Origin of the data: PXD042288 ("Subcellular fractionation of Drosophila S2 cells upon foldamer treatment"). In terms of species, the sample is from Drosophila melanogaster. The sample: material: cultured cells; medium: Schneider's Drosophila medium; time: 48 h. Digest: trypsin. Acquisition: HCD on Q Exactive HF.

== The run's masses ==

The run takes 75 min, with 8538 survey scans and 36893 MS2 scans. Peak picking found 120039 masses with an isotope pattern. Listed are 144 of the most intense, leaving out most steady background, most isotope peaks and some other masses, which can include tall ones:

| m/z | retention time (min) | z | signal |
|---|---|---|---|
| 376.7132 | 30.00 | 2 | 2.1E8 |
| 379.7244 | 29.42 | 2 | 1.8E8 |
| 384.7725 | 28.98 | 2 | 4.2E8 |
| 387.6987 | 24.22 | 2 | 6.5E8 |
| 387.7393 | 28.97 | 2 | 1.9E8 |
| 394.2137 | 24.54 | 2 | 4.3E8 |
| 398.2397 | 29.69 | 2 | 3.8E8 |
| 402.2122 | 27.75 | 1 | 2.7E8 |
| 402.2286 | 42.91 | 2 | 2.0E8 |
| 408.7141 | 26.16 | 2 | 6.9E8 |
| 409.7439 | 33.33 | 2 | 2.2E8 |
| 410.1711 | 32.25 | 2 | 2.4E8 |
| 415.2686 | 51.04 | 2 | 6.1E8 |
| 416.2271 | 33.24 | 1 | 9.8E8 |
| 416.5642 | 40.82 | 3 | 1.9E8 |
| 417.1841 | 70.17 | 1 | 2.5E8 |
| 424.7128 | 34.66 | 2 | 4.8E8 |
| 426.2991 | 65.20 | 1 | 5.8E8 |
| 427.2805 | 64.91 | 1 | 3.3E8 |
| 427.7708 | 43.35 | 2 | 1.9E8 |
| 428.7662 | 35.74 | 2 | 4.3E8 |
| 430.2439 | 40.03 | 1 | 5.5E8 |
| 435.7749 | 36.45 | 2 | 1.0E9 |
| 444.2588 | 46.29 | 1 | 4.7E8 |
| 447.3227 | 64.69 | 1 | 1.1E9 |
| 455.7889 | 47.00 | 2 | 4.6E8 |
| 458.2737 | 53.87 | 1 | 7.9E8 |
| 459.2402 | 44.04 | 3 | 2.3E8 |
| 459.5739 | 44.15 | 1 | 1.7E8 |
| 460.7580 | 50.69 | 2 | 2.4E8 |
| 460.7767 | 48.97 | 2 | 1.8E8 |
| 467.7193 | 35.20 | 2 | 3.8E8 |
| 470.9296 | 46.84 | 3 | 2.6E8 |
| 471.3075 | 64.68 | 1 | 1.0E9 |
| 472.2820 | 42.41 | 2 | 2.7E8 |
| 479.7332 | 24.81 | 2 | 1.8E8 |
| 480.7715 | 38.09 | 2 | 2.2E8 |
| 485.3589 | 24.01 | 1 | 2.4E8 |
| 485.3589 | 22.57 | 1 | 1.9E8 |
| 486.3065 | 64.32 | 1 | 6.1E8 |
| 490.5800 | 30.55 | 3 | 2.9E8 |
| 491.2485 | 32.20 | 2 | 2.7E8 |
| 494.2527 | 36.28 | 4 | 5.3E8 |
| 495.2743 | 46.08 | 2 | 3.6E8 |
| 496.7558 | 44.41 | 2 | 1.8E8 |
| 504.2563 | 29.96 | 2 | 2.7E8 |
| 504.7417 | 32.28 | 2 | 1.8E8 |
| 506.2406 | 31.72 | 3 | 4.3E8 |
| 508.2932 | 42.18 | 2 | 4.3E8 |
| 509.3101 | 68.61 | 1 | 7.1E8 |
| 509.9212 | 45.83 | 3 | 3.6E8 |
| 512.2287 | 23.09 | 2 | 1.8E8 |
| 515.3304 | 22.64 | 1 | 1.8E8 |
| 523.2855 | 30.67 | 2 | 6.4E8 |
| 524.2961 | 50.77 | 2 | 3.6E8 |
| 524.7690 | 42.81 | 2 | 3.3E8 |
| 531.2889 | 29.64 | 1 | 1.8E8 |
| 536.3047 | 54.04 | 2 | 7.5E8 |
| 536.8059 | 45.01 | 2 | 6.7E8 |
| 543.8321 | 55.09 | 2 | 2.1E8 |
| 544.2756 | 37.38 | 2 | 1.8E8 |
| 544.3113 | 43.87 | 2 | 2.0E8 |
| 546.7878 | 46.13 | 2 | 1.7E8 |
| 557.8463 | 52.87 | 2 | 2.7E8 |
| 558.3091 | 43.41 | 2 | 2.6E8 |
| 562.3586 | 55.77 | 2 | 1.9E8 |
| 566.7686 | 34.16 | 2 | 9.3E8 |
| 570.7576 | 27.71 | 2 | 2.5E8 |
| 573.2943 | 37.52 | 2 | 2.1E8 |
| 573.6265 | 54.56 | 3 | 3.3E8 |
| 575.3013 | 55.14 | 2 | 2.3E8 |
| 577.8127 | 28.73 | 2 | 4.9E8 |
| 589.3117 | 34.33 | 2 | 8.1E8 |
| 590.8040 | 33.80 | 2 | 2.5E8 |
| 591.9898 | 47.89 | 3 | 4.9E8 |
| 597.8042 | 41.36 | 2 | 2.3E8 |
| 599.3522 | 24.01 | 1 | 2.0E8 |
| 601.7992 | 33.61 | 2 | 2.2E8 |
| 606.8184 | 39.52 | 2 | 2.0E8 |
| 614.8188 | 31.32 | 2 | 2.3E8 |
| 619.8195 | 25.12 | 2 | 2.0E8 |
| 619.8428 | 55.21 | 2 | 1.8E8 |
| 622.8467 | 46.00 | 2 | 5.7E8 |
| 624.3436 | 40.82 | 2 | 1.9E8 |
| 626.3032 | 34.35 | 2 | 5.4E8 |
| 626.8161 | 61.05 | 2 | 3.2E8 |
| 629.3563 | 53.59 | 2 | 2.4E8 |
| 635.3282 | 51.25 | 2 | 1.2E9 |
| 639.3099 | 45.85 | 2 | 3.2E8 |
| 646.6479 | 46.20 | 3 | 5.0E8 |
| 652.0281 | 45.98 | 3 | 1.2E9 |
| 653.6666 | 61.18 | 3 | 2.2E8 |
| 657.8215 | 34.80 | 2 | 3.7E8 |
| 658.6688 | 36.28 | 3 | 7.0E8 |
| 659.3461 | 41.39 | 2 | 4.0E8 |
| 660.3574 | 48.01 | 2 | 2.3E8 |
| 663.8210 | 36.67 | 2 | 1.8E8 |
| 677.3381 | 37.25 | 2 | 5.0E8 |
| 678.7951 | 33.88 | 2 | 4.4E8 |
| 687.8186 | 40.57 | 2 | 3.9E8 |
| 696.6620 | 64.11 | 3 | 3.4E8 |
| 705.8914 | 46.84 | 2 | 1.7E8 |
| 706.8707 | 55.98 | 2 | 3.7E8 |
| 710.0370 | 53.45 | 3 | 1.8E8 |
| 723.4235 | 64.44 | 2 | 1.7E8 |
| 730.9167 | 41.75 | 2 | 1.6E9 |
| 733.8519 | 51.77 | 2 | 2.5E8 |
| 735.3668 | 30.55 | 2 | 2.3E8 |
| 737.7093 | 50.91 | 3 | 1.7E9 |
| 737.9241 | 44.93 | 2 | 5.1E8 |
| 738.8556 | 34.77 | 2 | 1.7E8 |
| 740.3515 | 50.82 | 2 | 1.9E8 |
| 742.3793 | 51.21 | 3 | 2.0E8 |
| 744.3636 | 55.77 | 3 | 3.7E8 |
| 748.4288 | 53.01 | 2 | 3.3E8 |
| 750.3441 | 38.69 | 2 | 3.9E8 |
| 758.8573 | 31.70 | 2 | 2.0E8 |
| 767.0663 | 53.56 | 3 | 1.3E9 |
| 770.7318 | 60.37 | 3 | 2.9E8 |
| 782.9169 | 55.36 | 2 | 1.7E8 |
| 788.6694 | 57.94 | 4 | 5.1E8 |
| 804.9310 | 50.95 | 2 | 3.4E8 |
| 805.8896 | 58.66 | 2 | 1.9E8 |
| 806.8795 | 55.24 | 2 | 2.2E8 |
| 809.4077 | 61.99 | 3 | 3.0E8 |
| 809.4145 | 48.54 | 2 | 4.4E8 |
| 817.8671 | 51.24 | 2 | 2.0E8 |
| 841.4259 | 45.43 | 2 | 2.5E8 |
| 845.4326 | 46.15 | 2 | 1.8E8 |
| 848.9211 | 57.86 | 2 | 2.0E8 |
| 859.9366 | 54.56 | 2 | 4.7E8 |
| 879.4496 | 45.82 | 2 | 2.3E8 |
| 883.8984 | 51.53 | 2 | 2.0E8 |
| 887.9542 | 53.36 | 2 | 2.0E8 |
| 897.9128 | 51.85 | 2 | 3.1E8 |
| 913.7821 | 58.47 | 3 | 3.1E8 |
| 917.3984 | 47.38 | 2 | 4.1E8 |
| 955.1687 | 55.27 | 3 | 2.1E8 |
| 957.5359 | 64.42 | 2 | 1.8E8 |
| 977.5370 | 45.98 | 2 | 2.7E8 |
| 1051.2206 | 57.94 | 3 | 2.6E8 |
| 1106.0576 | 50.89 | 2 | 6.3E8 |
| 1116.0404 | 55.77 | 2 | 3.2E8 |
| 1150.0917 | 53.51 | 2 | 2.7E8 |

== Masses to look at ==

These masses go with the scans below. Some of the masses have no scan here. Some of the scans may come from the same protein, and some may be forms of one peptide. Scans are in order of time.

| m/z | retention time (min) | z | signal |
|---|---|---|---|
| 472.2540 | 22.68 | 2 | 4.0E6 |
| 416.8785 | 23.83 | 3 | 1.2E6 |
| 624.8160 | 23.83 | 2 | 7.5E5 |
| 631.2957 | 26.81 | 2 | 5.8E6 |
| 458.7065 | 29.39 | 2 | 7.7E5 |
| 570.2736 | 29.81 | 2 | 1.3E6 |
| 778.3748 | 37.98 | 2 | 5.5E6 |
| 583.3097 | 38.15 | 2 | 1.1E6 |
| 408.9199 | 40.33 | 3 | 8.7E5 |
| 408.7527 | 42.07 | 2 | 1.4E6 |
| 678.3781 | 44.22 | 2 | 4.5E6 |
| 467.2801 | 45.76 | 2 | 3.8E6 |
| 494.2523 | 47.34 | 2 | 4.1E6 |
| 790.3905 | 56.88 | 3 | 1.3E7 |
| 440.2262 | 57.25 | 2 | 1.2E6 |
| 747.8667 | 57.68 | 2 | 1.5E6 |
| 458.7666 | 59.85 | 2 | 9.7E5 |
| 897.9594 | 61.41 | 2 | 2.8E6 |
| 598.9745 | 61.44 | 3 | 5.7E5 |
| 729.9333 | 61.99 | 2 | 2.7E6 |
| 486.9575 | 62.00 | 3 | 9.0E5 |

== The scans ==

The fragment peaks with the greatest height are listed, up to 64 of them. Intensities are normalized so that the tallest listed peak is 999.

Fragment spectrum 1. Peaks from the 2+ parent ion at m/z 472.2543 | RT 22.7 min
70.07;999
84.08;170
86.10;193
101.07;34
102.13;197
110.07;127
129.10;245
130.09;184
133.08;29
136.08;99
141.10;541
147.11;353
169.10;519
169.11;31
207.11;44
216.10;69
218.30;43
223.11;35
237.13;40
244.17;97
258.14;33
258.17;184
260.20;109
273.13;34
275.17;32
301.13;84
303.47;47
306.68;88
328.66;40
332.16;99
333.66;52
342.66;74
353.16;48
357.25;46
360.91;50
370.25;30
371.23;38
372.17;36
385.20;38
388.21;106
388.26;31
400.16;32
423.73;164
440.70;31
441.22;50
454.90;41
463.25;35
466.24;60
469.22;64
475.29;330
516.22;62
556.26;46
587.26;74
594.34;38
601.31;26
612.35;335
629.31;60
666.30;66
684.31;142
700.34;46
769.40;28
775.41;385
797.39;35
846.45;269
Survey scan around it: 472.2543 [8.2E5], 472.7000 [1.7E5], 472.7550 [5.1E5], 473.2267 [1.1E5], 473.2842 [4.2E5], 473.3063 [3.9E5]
Candidate: PAYHSQIK (99%)
Protein: Actin-related protein 2/3 complex subunit 3 (Arpc3A, Q9VF28)
Annotation: 147.11 = y1; 260.20 = y2; 388.26 = y3; 475.29 = y4; 612.35 = y5; 306.68 = y5++; 775.41 = y6; 388.21 = y6++; 846.45 = y7; 423.73 = y7++; 169.10 = b2; 332.16 = b3; 469.22 = b4; 556.26 = b5; 684.31 = b6; 342.66 = b6++; 797.39 = b7; 129.10 = y1-H2O; 130.09 = y1-NH3; 370.25 = y3-H2O; 371.23 = y3-NH3; 594.34 = y5-H2O; 666.30 = b6-H2O; 333.66 = b6-H2O++; 141.10 = a2; 441.22 = a4; 769.40 = a7; 463.25 = parent-H2O++; 216.10 = SQ internal; 273.13 = YH-CO internal; 301.13 = YH internal; 353.16 = HSQ internal; 372.17 = AYH internal; 466.24 = HSQI internal; 516.22 = YHSQ internal; 70.07 = Imm-P; 84.08 = Imm-K-NH3; 86.10 = Imm-L/I; 101.07 = Imm-Q; 110.07 = Imm-H; 136.08 = Imm-Y

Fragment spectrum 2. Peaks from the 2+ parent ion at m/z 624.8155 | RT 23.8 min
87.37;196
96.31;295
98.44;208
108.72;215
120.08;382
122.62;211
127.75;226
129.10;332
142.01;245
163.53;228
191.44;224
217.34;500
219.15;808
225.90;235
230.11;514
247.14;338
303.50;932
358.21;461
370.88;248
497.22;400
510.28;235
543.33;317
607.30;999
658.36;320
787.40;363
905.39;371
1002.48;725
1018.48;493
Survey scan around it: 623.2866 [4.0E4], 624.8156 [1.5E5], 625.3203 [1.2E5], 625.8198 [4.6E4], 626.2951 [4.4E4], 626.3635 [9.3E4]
Candidate: VFNTEDGKPNK (99%)
Protein: Actin-related protein 2/3 complex subunit 3 (Arpc3A, Q9VF28)
Annotation: 358.21 = y3; 543.33 = y5; 658.36 = y6; 787.40 = y7; 1002.48 = y9; 247.14 = b2; 129.10 = y1-H2O; 219.15 = a2; 120.08 = Imm-F

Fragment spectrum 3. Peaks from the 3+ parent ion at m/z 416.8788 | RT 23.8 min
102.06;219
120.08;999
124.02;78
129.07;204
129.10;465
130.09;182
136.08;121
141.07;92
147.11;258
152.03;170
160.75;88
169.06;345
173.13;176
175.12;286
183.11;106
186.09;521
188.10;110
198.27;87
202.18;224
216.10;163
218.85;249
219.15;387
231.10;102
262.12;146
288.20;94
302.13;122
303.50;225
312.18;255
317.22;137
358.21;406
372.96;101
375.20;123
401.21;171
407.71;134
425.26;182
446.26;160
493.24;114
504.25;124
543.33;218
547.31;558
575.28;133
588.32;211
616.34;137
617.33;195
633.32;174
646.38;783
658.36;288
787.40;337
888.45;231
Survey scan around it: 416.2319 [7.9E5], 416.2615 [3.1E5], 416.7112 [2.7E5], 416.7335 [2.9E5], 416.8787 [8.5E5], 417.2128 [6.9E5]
The same neutral mass as scan 2, in a different charge state and at about the same time. Recurring here: scan 2's y3, y5, y6 and y7.
Candidate: VFNTEDGKPNK (99%)
Protein: Actin-related protein 2/3 complex subunit 3 (Arpc3A, Q9VF28)
Annotation: 147.11 = y1; 358.21 = y3; 543.33 = y5; 658.36 = y6; 787.40 = y7; 888.45 = y8; 575.28 = y10++; 129.10 = y1-H2O; 130.09 = y1-NH3; 219.15 = a2; 102.06 = Imm-E; 120.08 = Imm-F
Probably co-isolated: GQVTEAVK (2+), giving 186.09 = b2; 317.22 = y3; 446.26 = y4; 547.31 = y5; 646.38 = y6

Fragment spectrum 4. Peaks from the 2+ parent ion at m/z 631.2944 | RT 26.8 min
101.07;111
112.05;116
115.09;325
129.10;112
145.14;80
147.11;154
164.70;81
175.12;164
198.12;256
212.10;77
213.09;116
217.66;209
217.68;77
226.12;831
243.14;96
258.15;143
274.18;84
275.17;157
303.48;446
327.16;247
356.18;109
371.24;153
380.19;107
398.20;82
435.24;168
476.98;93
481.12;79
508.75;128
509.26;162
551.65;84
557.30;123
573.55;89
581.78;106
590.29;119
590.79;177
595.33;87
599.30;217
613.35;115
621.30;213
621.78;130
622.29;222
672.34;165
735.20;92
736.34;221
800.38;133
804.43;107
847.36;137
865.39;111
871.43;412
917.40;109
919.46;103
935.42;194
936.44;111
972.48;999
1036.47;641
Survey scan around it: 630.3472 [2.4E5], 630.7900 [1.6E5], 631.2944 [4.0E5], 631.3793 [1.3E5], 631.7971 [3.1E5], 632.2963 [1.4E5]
Candidate: PQTAQDADLM(+15.99)R (99%)
Protein: Actin-related protein 2/3 complex subunit 3 (Arpc3A, Q9VF28)
Annotation: 175.12 = y1; 435.24 = y3; 621.30 = y5; 736.34 = y6; 935.42 = y8; 1036.47 = y9; 226.12 = b2; 327.16 = b3; 398.20 = b4; 371.24 = y3-CH4SO; 847.36 = y7-NH3; 871.43 = y8-CH4SO; 972.48 = y9-CH4SO; 380.19 = b4-H2O; 198.12 = a2; 622.29 = parent-H2O++; 101.07 = Imm-Q

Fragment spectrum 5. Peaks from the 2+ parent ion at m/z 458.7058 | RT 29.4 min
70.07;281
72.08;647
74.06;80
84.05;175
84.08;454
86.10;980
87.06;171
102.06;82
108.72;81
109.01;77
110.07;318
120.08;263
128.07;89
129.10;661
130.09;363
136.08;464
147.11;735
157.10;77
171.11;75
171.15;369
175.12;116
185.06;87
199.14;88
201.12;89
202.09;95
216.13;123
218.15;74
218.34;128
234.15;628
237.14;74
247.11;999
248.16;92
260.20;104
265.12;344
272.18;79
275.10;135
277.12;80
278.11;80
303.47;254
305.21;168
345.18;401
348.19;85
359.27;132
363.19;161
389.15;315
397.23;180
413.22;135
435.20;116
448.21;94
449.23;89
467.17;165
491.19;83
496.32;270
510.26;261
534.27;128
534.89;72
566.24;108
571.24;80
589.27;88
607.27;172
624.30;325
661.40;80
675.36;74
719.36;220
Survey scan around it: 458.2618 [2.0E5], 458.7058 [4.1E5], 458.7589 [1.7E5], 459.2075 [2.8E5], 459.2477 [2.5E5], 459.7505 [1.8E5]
Candidate: EYNFESK (99%)
Protein: Protein clueless (clu, A1ZAB5)
Annotation: 147.11 = y1; 234.15 = y2; 363.19 = y3; 510.26 = y4; 624.30 = y5; 129.10 = y1-H2O; 130.09 = y1-NH3; 216.13 = y2-H2O; 345.18 = y3-H2O; 607.27 = y5-NH3; 275.10 = b2-H2O; 389.15 = b3-H2O; 102.06 = a1; 265.12 = a2; 84.05 = Imm-E-H2O; 84.08 = Imm-K-NH3; 87.06 = Imm-N; 120.08 = Imm-F; 136.08 = Imm-Y

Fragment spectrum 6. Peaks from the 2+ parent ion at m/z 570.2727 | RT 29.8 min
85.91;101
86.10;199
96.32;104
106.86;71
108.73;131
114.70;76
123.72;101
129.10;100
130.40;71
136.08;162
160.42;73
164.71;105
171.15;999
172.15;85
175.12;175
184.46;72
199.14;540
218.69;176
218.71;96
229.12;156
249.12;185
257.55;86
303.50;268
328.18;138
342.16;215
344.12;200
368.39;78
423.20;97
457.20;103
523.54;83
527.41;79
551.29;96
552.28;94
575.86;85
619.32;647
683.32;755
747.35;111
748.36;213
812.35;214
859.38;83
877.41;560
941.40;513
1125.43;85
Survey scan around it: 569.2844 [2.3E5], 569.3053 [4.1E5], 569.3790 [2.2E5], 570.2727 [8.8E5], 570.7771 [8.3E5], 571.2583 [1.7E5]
Candidate: VVEEPYTM(+15.99)R (99%)
Protein: Protein clueless (clu, A1ZAB5)
Annotation: 175.12 = y1; 423.20 = y3; 683.32 = y5; 342.16 = y5++; 812.35 = y6; 941.40 = y7; 199.14 = b2; 328.18 = b3; 619.32 = y5-CH4SO; 748.36 = y6-CH4SO; 877.41 = y7-CH4SO; 171.15 = a2; 229.12 = VE internal; 136.08 = Imm-Y; 172.15 = a2 iso1

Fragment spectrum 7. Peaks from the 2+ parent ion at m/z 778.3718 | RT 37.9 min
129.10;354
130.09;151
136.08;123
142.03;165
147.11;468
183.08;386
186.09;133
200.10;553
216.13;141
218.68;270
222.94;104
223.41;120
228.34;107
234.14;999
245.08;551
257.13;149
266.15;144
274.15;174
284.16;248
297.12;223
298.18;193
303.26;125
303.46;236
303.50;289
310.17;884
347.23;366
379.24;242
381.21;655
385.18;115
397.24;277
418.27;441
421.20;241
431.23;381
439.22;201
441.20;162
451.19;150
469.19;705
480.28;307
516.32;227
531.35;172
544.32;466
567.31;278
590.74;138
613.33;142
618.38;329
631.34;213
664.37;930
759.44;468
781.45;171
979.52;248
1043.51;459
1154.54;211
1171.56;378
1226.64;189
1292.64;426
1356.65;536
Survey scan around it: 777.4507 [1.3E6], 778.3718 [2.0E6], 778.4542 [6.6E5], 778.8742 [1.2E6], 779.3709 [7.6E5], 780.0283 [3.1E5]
Candidate: AQGQQDM(+15.99)YSLAISK (99%)
Protein: Actin-related protein 2/3 complex subunit 3 (Arpc3A, Q9VF28)
Annotation: 147.11 = y1; 234.14 = y2; 347.23 = y3; 418.27 = y4; 531.35 = y5; 618.38 = y6; 781.45 = y7; 1043.51 = y9; 1171.56 = y10; 1356.65 = y12; 200.10 = b2; 257.13 = b3; 385.18 = b4; 129.10 = y1-H2O; 130.09 = y1-NH3; 216.13 = y2-H2O; 979.52 = y9-CH4SO; 1154.54 = y10-NH3; 1292.64 = y12-CH4SO; 183.08 = b2-NH3; 136.08 = Imm-Y

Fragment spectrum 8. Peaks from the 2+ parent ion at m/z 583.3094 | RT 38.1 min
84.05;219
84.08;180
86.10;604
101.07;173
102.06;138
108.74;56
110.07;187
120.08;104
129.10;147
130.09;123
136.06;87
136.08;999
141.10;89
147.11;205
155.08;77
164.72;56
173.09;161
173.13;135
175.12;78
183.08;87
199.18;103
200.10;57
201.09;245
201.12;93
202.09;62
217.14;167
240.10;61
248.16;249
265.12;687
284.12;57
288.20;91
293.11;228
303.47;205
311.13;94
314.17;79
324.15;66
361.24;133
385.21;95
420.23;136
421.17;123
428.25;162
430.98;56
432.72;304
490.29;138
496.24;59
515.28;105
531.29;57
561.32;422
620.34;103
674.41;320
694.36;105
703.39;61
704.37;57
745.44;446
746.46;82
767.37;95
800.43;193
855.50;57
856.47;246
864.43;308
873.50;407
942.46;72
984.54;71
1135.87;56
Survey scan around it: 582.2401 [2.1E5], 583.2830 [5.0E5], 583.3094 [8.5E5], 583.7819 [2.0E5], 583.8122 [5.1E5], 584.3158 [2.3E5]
Candidate: YEQAIAEITK (99%)
Protein: Syndapin, isoform C (Synd, A0A0B4KH28)
Annotation: 147.11 = y1; 248.16 = y2; 361.24 = y3; 490.29 = y4; 561.32 = y5; 674.41 = y6; 745.44 = y7; 873.50 = y8; 293.11 = b2; 421.17 = b3; 129.10 = y1-H2O; 130.09 = y1-NH3; 855.50 = y8-H2O; 428.25 = y8-H2O++; 984.54 = y9-H2O; 265.12 = a2; 173.09 = AE-CO internal; 183.08 = AE-H2O internal; 200.10 = QA internal; 201.09 = AE internal; 314.17 = IAE internal; 385.21 = AIAE internal; 84.05 = Imm-E-H2O; 84.08 = Imm-K-NH3; 86.10 = Imm-L/I; 101.07 = Imm-Q; 102.06 = Imm-E; 136.08 = Imm-Y; 202.09 = AE internal iso1

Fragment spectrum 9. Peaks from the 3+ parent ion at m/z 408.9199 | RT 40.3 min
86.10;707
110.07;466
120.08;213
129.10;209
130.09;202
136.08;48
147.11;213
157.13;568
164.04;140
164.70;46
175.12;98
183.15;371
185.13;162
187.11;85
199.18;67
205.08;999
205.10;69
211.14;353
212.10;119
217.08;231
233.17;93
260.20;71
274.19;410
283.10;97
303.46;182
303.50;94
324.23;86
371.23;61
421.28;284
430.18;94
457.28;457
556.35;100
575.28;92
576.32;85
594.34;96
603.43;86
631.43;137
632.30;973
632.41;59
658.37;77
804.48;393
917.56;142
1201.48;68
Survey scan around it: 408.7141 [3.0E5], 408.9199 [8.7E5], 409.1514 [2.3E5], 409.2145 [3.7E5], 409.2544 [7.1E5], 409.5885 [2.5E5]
Candidate: PPILPLHPNVK (98%)
Protein: Protein clueless (clu, A1ZAB5)
Annotation: 147.11 = y1; 457.28 = y4; 594.34 = y5; 804.48 = y7; 917.56 = y8; 421.28 = b4; 631.43 = b6; 129.10 = y1-H2O; 130.09 = y1-NH3; 603.43 = a6; 324.23 = PIL internal; 658.37 = PLHPNV internal; 86.10 = Imm-L/I; 110.07 = Imm-H

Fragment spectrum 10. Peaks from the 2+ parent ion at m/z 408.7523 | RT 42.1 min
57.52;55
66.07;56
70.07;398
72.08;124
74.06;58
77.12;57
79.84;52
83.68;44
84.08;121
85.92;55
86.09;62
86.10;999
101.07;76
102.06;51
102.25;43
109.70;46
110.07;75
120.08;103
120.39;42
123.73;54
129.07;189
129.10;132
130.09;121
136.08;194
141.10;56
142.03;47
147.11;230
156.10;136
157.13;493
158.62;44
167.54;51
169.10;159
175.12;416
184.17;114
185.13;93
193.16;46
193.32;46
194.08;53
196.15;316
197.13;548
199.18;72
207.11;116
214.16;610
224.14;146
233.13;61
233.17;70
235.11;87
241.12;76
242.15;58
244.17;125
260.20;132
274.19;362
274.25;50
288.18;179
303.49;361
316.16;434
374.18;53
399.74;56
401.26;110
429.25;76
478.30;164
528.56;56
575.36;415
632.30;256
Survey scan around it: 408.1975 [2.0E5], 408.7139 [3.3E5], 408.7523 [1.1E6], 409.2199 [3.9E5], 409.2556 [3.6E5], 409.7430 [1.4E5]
Candidate: QIPAFIK (90%)
Protein: Protein clueless (clu, A1ZAB5) (or a close relative)
Annotation: 147.11 = y1; 260.20 = y2; 478.30 = y4; 575.36 = y5; 288.18 = y5++; 242.15 = b2; 129.10 = y1-H2O; 130.09 = y1-NH3; 224.14 = b2-H2O; 101.07 = a1; 214.16 = a2; 399.74 = parent-H2O++; 316.16 = PAF internal; 429.25 = IPAF internal; 70.07 = Imm-P; 84.08 = Imm-K-NH3; 86.10 = Imm-L/I; 120.08 = Imm-F

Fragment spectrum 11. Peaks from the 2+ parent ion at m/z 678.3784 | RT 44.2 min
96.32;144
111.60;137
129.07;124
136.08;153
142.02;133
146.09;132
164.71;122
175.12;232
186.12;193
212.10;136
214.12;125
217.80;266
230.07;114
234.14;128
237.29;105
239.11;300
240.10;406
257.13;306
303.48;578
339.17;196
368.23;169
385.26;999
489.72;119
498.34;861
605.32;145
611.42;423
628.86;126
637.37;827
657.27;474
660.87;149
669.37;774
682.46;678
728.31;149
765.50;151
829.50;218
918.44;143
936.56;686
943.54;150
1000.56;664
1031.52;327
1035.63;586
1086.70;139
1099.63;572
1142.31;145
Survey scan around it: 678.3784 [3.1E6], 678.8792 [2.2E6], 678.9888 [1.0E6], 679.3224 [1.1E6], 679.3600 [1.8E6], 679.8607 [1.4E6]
Candidate: QQVGNM(+15.99)AILPLR (99%)
Protein: Actin-related protein 2/3 complex subunit 3 (Arpc3A, Q9VF28)
Annotation: 175.12 = y1; 385.26 = y3; 498.34 = y4; 611.42 = y5; 682.46 = y6; 829.50 = y7; 943.54 = y8; 1000.56 = y9; 1099.63 = y10; 257.13 = b2; 368.23 = y3-NH3; 765.50 = y7-CH4SO; 936.56 = y9-CH4SO; 1035.63 = y10-CH4SO; 239.11 = b2-H2O; 240.10 = b2-NH3; 339.17 = b3-NH3; 657.27 = b6-NH3; 728.31 = b7-NH3; 669.37 = parent-H2O++

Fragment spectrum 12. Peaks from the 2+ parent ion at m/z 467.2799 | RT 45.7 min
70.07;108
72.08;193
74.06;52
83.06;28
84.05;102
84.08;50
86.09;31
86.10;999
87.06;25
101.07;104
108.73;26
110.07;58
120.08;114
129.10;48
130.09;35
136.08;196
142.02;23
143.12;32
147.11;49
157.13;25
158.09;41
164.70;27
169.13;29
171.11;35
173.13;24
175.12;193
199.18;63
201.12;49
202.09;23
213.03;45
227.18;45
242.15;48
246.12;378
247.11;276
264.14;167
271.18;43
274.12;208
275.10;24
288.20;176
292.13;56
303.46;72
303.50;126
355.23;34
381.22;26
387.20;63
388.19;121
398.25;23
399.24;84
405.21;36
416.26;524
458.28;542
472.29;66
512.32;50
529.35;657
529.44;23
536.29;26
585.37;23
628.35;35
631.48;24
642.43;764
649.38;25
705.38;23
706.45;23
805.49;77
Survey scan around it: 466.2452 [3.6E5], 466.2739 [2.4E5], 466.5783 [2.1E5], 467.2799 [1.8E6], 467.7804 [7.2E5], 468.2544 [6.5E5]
Candidate: QYLLQLR (99%)
Protein: Actin-related protein 2/3 complex subunit 3 (Arpc3A, Q9VF28)
Annotation: 175.12 = y1; 288.20 = y2; 416.26 = y3; 529.35 = y4; 642.43 = y5; 805.49 = y6; 292.13 = b2; 405.21 = b3; 158.09 = y1-NH3; 271.18 = y2-NH3; 398.25 = y3-H2O; 399.24 = y3-NH3; 512.32 = y4-NH3; 274.12 = b2-H2O; 275.10 = b2-NH3; 387.20 = b3-H2O; 388.19 = b3-NH3; 628.35 = b5-H2O; 101.07 = a1; 264.14 = a2; 458.28 = parent-H2O++; 199.18 = LL-CO internal; 227.18 = LL internal; 242.15 = LQ internal; 355.23 = LLQ internal; 84.05 = Imm-Q-NH3; 86.10 = Imm-L/I; 136.08 = Imm-Y

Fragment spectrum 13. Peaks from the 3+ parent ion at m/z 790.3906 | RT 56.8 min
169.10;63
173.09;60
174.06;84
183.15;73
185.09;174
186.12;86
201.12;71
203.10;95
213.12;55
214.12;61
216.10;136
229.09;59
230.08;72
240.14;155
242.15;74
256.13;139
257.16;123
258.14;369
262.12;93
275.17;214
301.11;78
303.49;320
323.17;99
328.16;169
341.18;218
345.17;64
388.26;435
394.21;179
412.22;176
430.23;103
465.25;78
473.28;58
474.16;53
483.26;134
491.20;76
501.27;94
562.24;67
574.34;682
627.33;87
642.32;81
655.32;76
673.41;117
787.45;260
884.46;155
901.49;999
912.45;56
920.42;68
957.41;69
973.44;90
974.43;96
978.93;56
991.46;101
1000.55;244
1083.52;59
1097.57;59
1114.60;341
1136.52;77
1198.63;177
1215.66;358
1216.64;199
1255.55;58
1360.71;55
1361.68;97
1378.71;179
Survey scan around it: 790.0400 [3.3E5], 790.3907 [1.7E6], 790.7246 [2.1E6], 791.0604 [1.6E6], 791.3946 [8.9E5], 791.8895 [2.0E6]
Candidate: unknown

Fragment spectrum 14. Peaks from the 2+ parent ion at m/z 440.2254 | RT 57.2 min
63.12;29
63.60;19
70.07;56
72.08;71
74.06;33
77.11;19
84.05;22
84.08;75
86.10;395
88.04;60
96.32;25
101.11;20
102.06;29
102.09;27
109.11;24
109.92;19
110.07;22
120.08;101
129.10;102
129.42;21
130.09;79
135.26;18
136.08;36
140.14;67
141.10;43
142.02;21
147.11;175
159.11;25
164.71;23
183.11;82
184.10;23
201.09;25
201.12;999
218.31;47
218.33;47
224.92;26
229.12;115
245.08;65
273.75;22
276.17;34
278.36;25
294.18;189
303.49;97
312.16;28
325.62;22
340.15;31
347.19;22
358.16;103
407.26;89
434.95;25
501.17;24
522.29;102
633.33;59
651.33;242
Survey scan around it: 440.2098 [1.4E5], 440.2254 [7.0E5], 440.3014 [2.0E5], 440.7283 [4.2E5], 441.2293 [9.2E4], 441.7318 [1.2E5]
Candidate: DLEDLFK (99%)
Protein: Syndapin, isoform C (Synd, A0A0B4KH28)
Annotation: 147.11 = y1; 294.18 = y2; 407.26 = y3; 522.29 = y4; 651.33 = y5; 229.12 = b2; 358.16 = b3; 129.10 = y1-H2O; 130.09 = y1-NH3; 276.17 = y2-H2O; 633.33 = y5-H2O; 340.15 = b3-H2O; 88.04 = a1; 201.12 = a2; 245.08 = ED internal; 84.05 = Imm-E-H2O; 84.08 = Imm-K-NH3; 86.10 = Imm-L/I; 101.11 = Imm-K; 102.06 = Imm-E; 120.08 = Imm-F

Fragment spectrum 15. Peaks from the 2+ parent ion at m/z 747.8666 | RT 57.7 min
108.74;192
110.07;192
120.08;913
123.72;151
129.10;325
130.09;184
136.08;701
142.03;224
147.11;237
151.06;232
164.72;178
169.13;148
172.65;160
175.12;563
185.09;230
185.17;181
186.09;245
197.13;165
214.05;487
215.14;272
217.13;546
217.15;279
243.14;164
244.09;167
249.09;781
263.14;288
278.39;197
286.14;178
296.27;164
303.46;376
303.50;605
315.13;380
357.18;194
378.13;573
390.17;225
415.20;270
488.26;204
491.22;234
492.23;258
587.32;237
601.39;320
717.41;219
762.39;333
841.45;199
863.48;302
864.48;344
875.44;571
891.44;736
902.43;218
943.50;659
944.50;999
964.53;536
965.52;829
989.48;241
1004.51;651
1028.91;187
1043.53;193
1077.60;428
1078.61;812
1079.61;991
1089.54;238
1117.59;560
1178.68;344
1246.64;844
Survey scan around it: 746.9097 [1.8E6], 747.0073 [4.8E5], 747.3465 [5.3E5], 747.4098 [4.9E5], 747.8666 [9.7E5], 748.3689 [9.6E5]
Candidate: not identified

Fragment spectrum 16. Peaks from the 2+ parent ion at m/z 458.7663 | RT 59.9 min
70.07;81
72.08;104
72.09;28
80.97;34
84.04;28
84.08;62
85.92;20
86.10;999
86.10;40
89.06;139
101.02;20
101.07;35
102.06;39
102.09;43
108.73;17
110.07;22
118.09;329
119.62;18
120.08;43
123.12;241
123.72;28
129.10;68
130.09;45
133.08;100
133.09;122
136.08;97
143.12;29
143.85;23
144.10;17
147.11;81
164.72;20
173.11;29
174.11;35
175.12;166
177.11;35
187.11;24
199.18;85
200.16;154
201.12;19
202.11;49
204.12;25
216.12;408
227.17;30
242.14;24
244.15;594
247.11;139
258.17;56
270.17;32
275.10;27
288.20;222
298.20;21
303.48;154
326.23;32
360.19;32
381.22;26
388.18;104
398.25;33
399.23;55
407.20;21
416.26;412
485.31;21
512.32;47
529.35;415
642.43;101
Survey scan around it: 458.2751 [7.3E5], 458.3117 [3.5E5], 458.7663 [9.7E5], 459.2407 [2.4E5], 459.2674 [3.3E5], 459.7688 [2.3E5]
Relative to scan 12, this peptide measures about 17.03 Da lighter. Recurring here: scan 12's y1, y2, y3, y4 and y5. Shifted by that mass: scan 12's b2 to 275.10, b3 to 388.18.
Candidate: (-17.03)-QYLLQLR (99%)
Protein: Actin-related protein 2/3 complex subunit 3 (Arpc3A, Q9VF28)
Annotation: 175.12 = y1; 288.20 = y2; 416.26 = y3; 529.35 = y4; 642.43 = y5; 275.10 = b2; 388.18 = b3; 398.25 = y3-H2O; 399.23 = y3-NH3; 512.32 = y4-NH3; 84.04 = a1; 247.11 = a2; 360.19 = a3; 199.18 = LL-CO internal; 227.17 = LL internal; 86.10 = Imm-L/I; 101.07 = Imm-Q; 136.08 = Imm-Y

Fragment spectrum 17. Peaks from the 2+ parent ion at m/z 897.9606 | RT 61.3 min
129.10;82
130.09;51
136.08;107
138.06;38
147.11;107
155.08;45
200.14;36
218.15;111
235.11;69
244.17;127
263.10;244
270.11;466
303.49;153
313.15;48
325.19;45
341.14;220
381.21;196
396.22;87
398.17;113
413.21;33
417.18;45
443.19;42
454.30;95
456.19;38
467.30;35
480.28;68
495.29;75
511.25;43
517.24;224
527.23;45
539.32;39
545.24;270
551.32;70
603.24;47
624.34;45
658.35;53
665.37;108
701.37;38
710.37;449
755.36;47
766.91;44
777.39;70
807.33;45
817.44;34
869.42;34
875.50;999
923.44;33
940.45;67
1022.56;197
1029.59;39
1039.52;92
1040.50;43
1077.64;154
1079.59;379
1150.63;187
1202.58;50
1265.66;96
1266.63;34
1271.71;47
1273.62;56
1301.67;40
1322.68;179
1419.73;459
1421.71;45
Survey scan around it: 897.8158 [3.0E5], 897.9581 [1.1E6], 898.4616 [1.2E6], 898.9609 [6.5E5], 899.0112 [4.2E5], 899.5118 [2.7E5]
Candidate: FDIPGDAGFPLNAVYAK (99%)
Protein: Actin-related protein 2/3 complex subunit 3 (Arpc3A, Q9VF28)
Annotation: 147.11 = y1; 218.15 = y2; 381.21 = y3; 480.28 = y4; 551.32 = y5; 875.50 = y8; 1022.56 = y9; 1079.59 = y10; 1150.63 = y11; 1265.66 = y12; 1322.68 = y13; 1419.73 = y14; 710.37 = y14++; 766.91 = y15++; 263.10 = b2; 129.10 = y1-H2O; 130.09 = y1-NH3; 200.14 = y2-H2O; 235.11 = a2; 155.08 = PG internal; 270.11 = PGD internal; 325.19 = PLN internal; 341.14 = PGDA internal; 396.22 = PLNA internal; 398.17 = PGDAG internal; 495.29 = PLNAV internal; 545.24 = PGDAGF internal; 658.35 = PLNAVY internal; 136.08 = Imm-Y

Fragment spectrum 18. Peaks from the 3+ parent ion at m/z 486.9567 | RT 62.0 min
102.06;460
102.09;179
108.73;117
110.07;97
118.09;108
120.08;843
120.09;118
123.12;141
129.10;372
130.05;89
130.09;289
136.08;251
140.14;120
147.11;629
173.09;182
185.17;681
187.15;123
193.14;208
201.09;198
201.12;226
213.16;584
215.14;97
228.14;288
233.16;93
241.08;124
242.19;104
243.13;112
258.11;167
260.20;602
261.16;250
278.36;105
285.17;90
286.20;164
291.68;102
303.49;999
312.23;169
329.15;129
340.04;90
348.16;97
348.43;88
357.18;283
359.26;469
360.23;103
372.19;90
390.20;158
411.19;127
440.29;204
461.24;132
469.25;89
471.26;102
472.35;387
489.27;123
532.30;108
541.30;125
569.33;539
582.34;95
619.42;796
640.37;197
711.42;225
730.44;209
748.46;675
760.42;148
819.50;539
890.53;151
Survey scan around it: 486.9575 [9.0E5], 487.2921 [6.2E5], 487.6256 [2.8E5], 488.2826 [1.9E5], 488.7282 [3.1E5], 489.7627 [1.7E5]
Candidate: VLVQEAAEFLVLK (99%)
Protein: Protein clueless (clu, A1ZAB5)
Annotation: 147.11 = y1; 260.20 = y2; 359.26 = y3; 472.35 = y4; 619.42 = y5; 748.46 = y6; 819.50 = y7; 890.53 = y8; 213.16 = b2; 312.23 = b3; 440.29 = b4; 569.33 = b5; 640.37 = b6; 711.42 = b7; 129.10 = y1-H2O; 130.09 = y1-NH3; 242.19 = y2-H2O; 730.44 = y6-H2O; 185.17 = a2; 173.09 = EA-CO internal; 201.09 = EA internal; 228.14 = VQ internal; 233.16 = FL-CO internal; 258.11 = QE internal; 261.16 = FL internal; 329.15 = QEA internal; 348.16 = AEF internal; 357.18 = VQE internal; 360.23 = FLV internal; 372.19 = EFL-H2O internal; 390.20 = EFL internal; 461.24 = AEFL internal; 489.27 = EFLV internal; 102.06 = Imm-E; 120.08 = Imm-F

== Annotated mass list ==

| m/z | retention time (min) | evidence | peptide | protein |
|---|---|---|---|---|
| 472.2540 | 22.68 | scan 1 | PAYHSQIK | Arpc3A |
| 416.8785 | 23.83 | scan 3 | VFNTEDGKPNK | Arpc3A |
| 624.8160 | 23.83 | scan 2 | VFNTEDGKPNK | Arpc3A |
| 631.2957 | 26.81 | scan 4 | PQTAQDADLM(+15.99)R | Arpc3A |
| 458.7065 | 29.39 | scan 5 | EYNFESK | clu |
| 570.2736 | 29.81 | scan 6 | VVEEPYTM(+15.99)R | clu |
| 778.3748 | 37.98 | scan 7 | AQGQQDM(+15.99)YSLAISK | Arpc3A |
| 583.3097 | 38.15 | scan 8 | YEQAIAEITK | Synd |
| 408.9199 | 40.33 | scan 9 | PPILPLHPNVK | clu |
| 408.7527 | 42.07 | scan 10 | QIPAFIK | clu (or a close relative) |
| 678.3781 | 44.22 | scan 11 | QQVGNM(+15.99)AILPLR | Arpc3A |
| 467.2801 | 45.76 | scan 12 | QYLLQLR | Arpc3A |
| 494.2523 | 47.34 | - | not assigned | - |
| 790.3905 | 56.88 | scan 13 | not assigned | - |
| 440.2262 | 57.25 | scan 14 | DLEDLFK | Synd |
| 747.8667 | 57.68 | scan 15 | not assigned | - |
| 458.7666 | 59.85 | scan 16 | (-17.03)-QYLLQLR | Arpc3A |
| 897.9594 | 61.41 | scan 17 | FDIPGDAGFPLNAVYAK | Arpc3A |
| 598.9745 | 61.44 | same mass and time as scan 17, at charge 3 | FDIPGDAGFPLNAVYAK | Arpc3A |
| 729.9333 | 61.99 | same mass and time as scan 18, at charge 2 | VLVQEAAEFLVLK | clu |
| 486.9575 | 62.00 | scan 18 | VLVQEAAEFLVLK | clu |

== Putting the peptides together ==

- Scans 1, 2, 3, 4, 7, 11, 12, 16 and 17: 7 peptides of Actin-related protein 2/3 complex subunit 3 (Arpc3A, Q9VF28). These scans cover residues 2-9, 13-24, 88-136 and 147-157 of its 177 residues.
- Scans 5, 6, 9, 10 and 18: 5 peptides of Protein clueless (clu, A1ZAB5). These scans cover residues 211-219, 286-296, 845-864 and 1070-1076 of its 1448 residues. 1 of the peptides could also come from a close relative.
- Scans 8 and 14: 2 peptides of Syndapin, isoform C (Synd, A0A0B4KH28). These scans cover residues 131-137 and 206-215 of its 495 residues.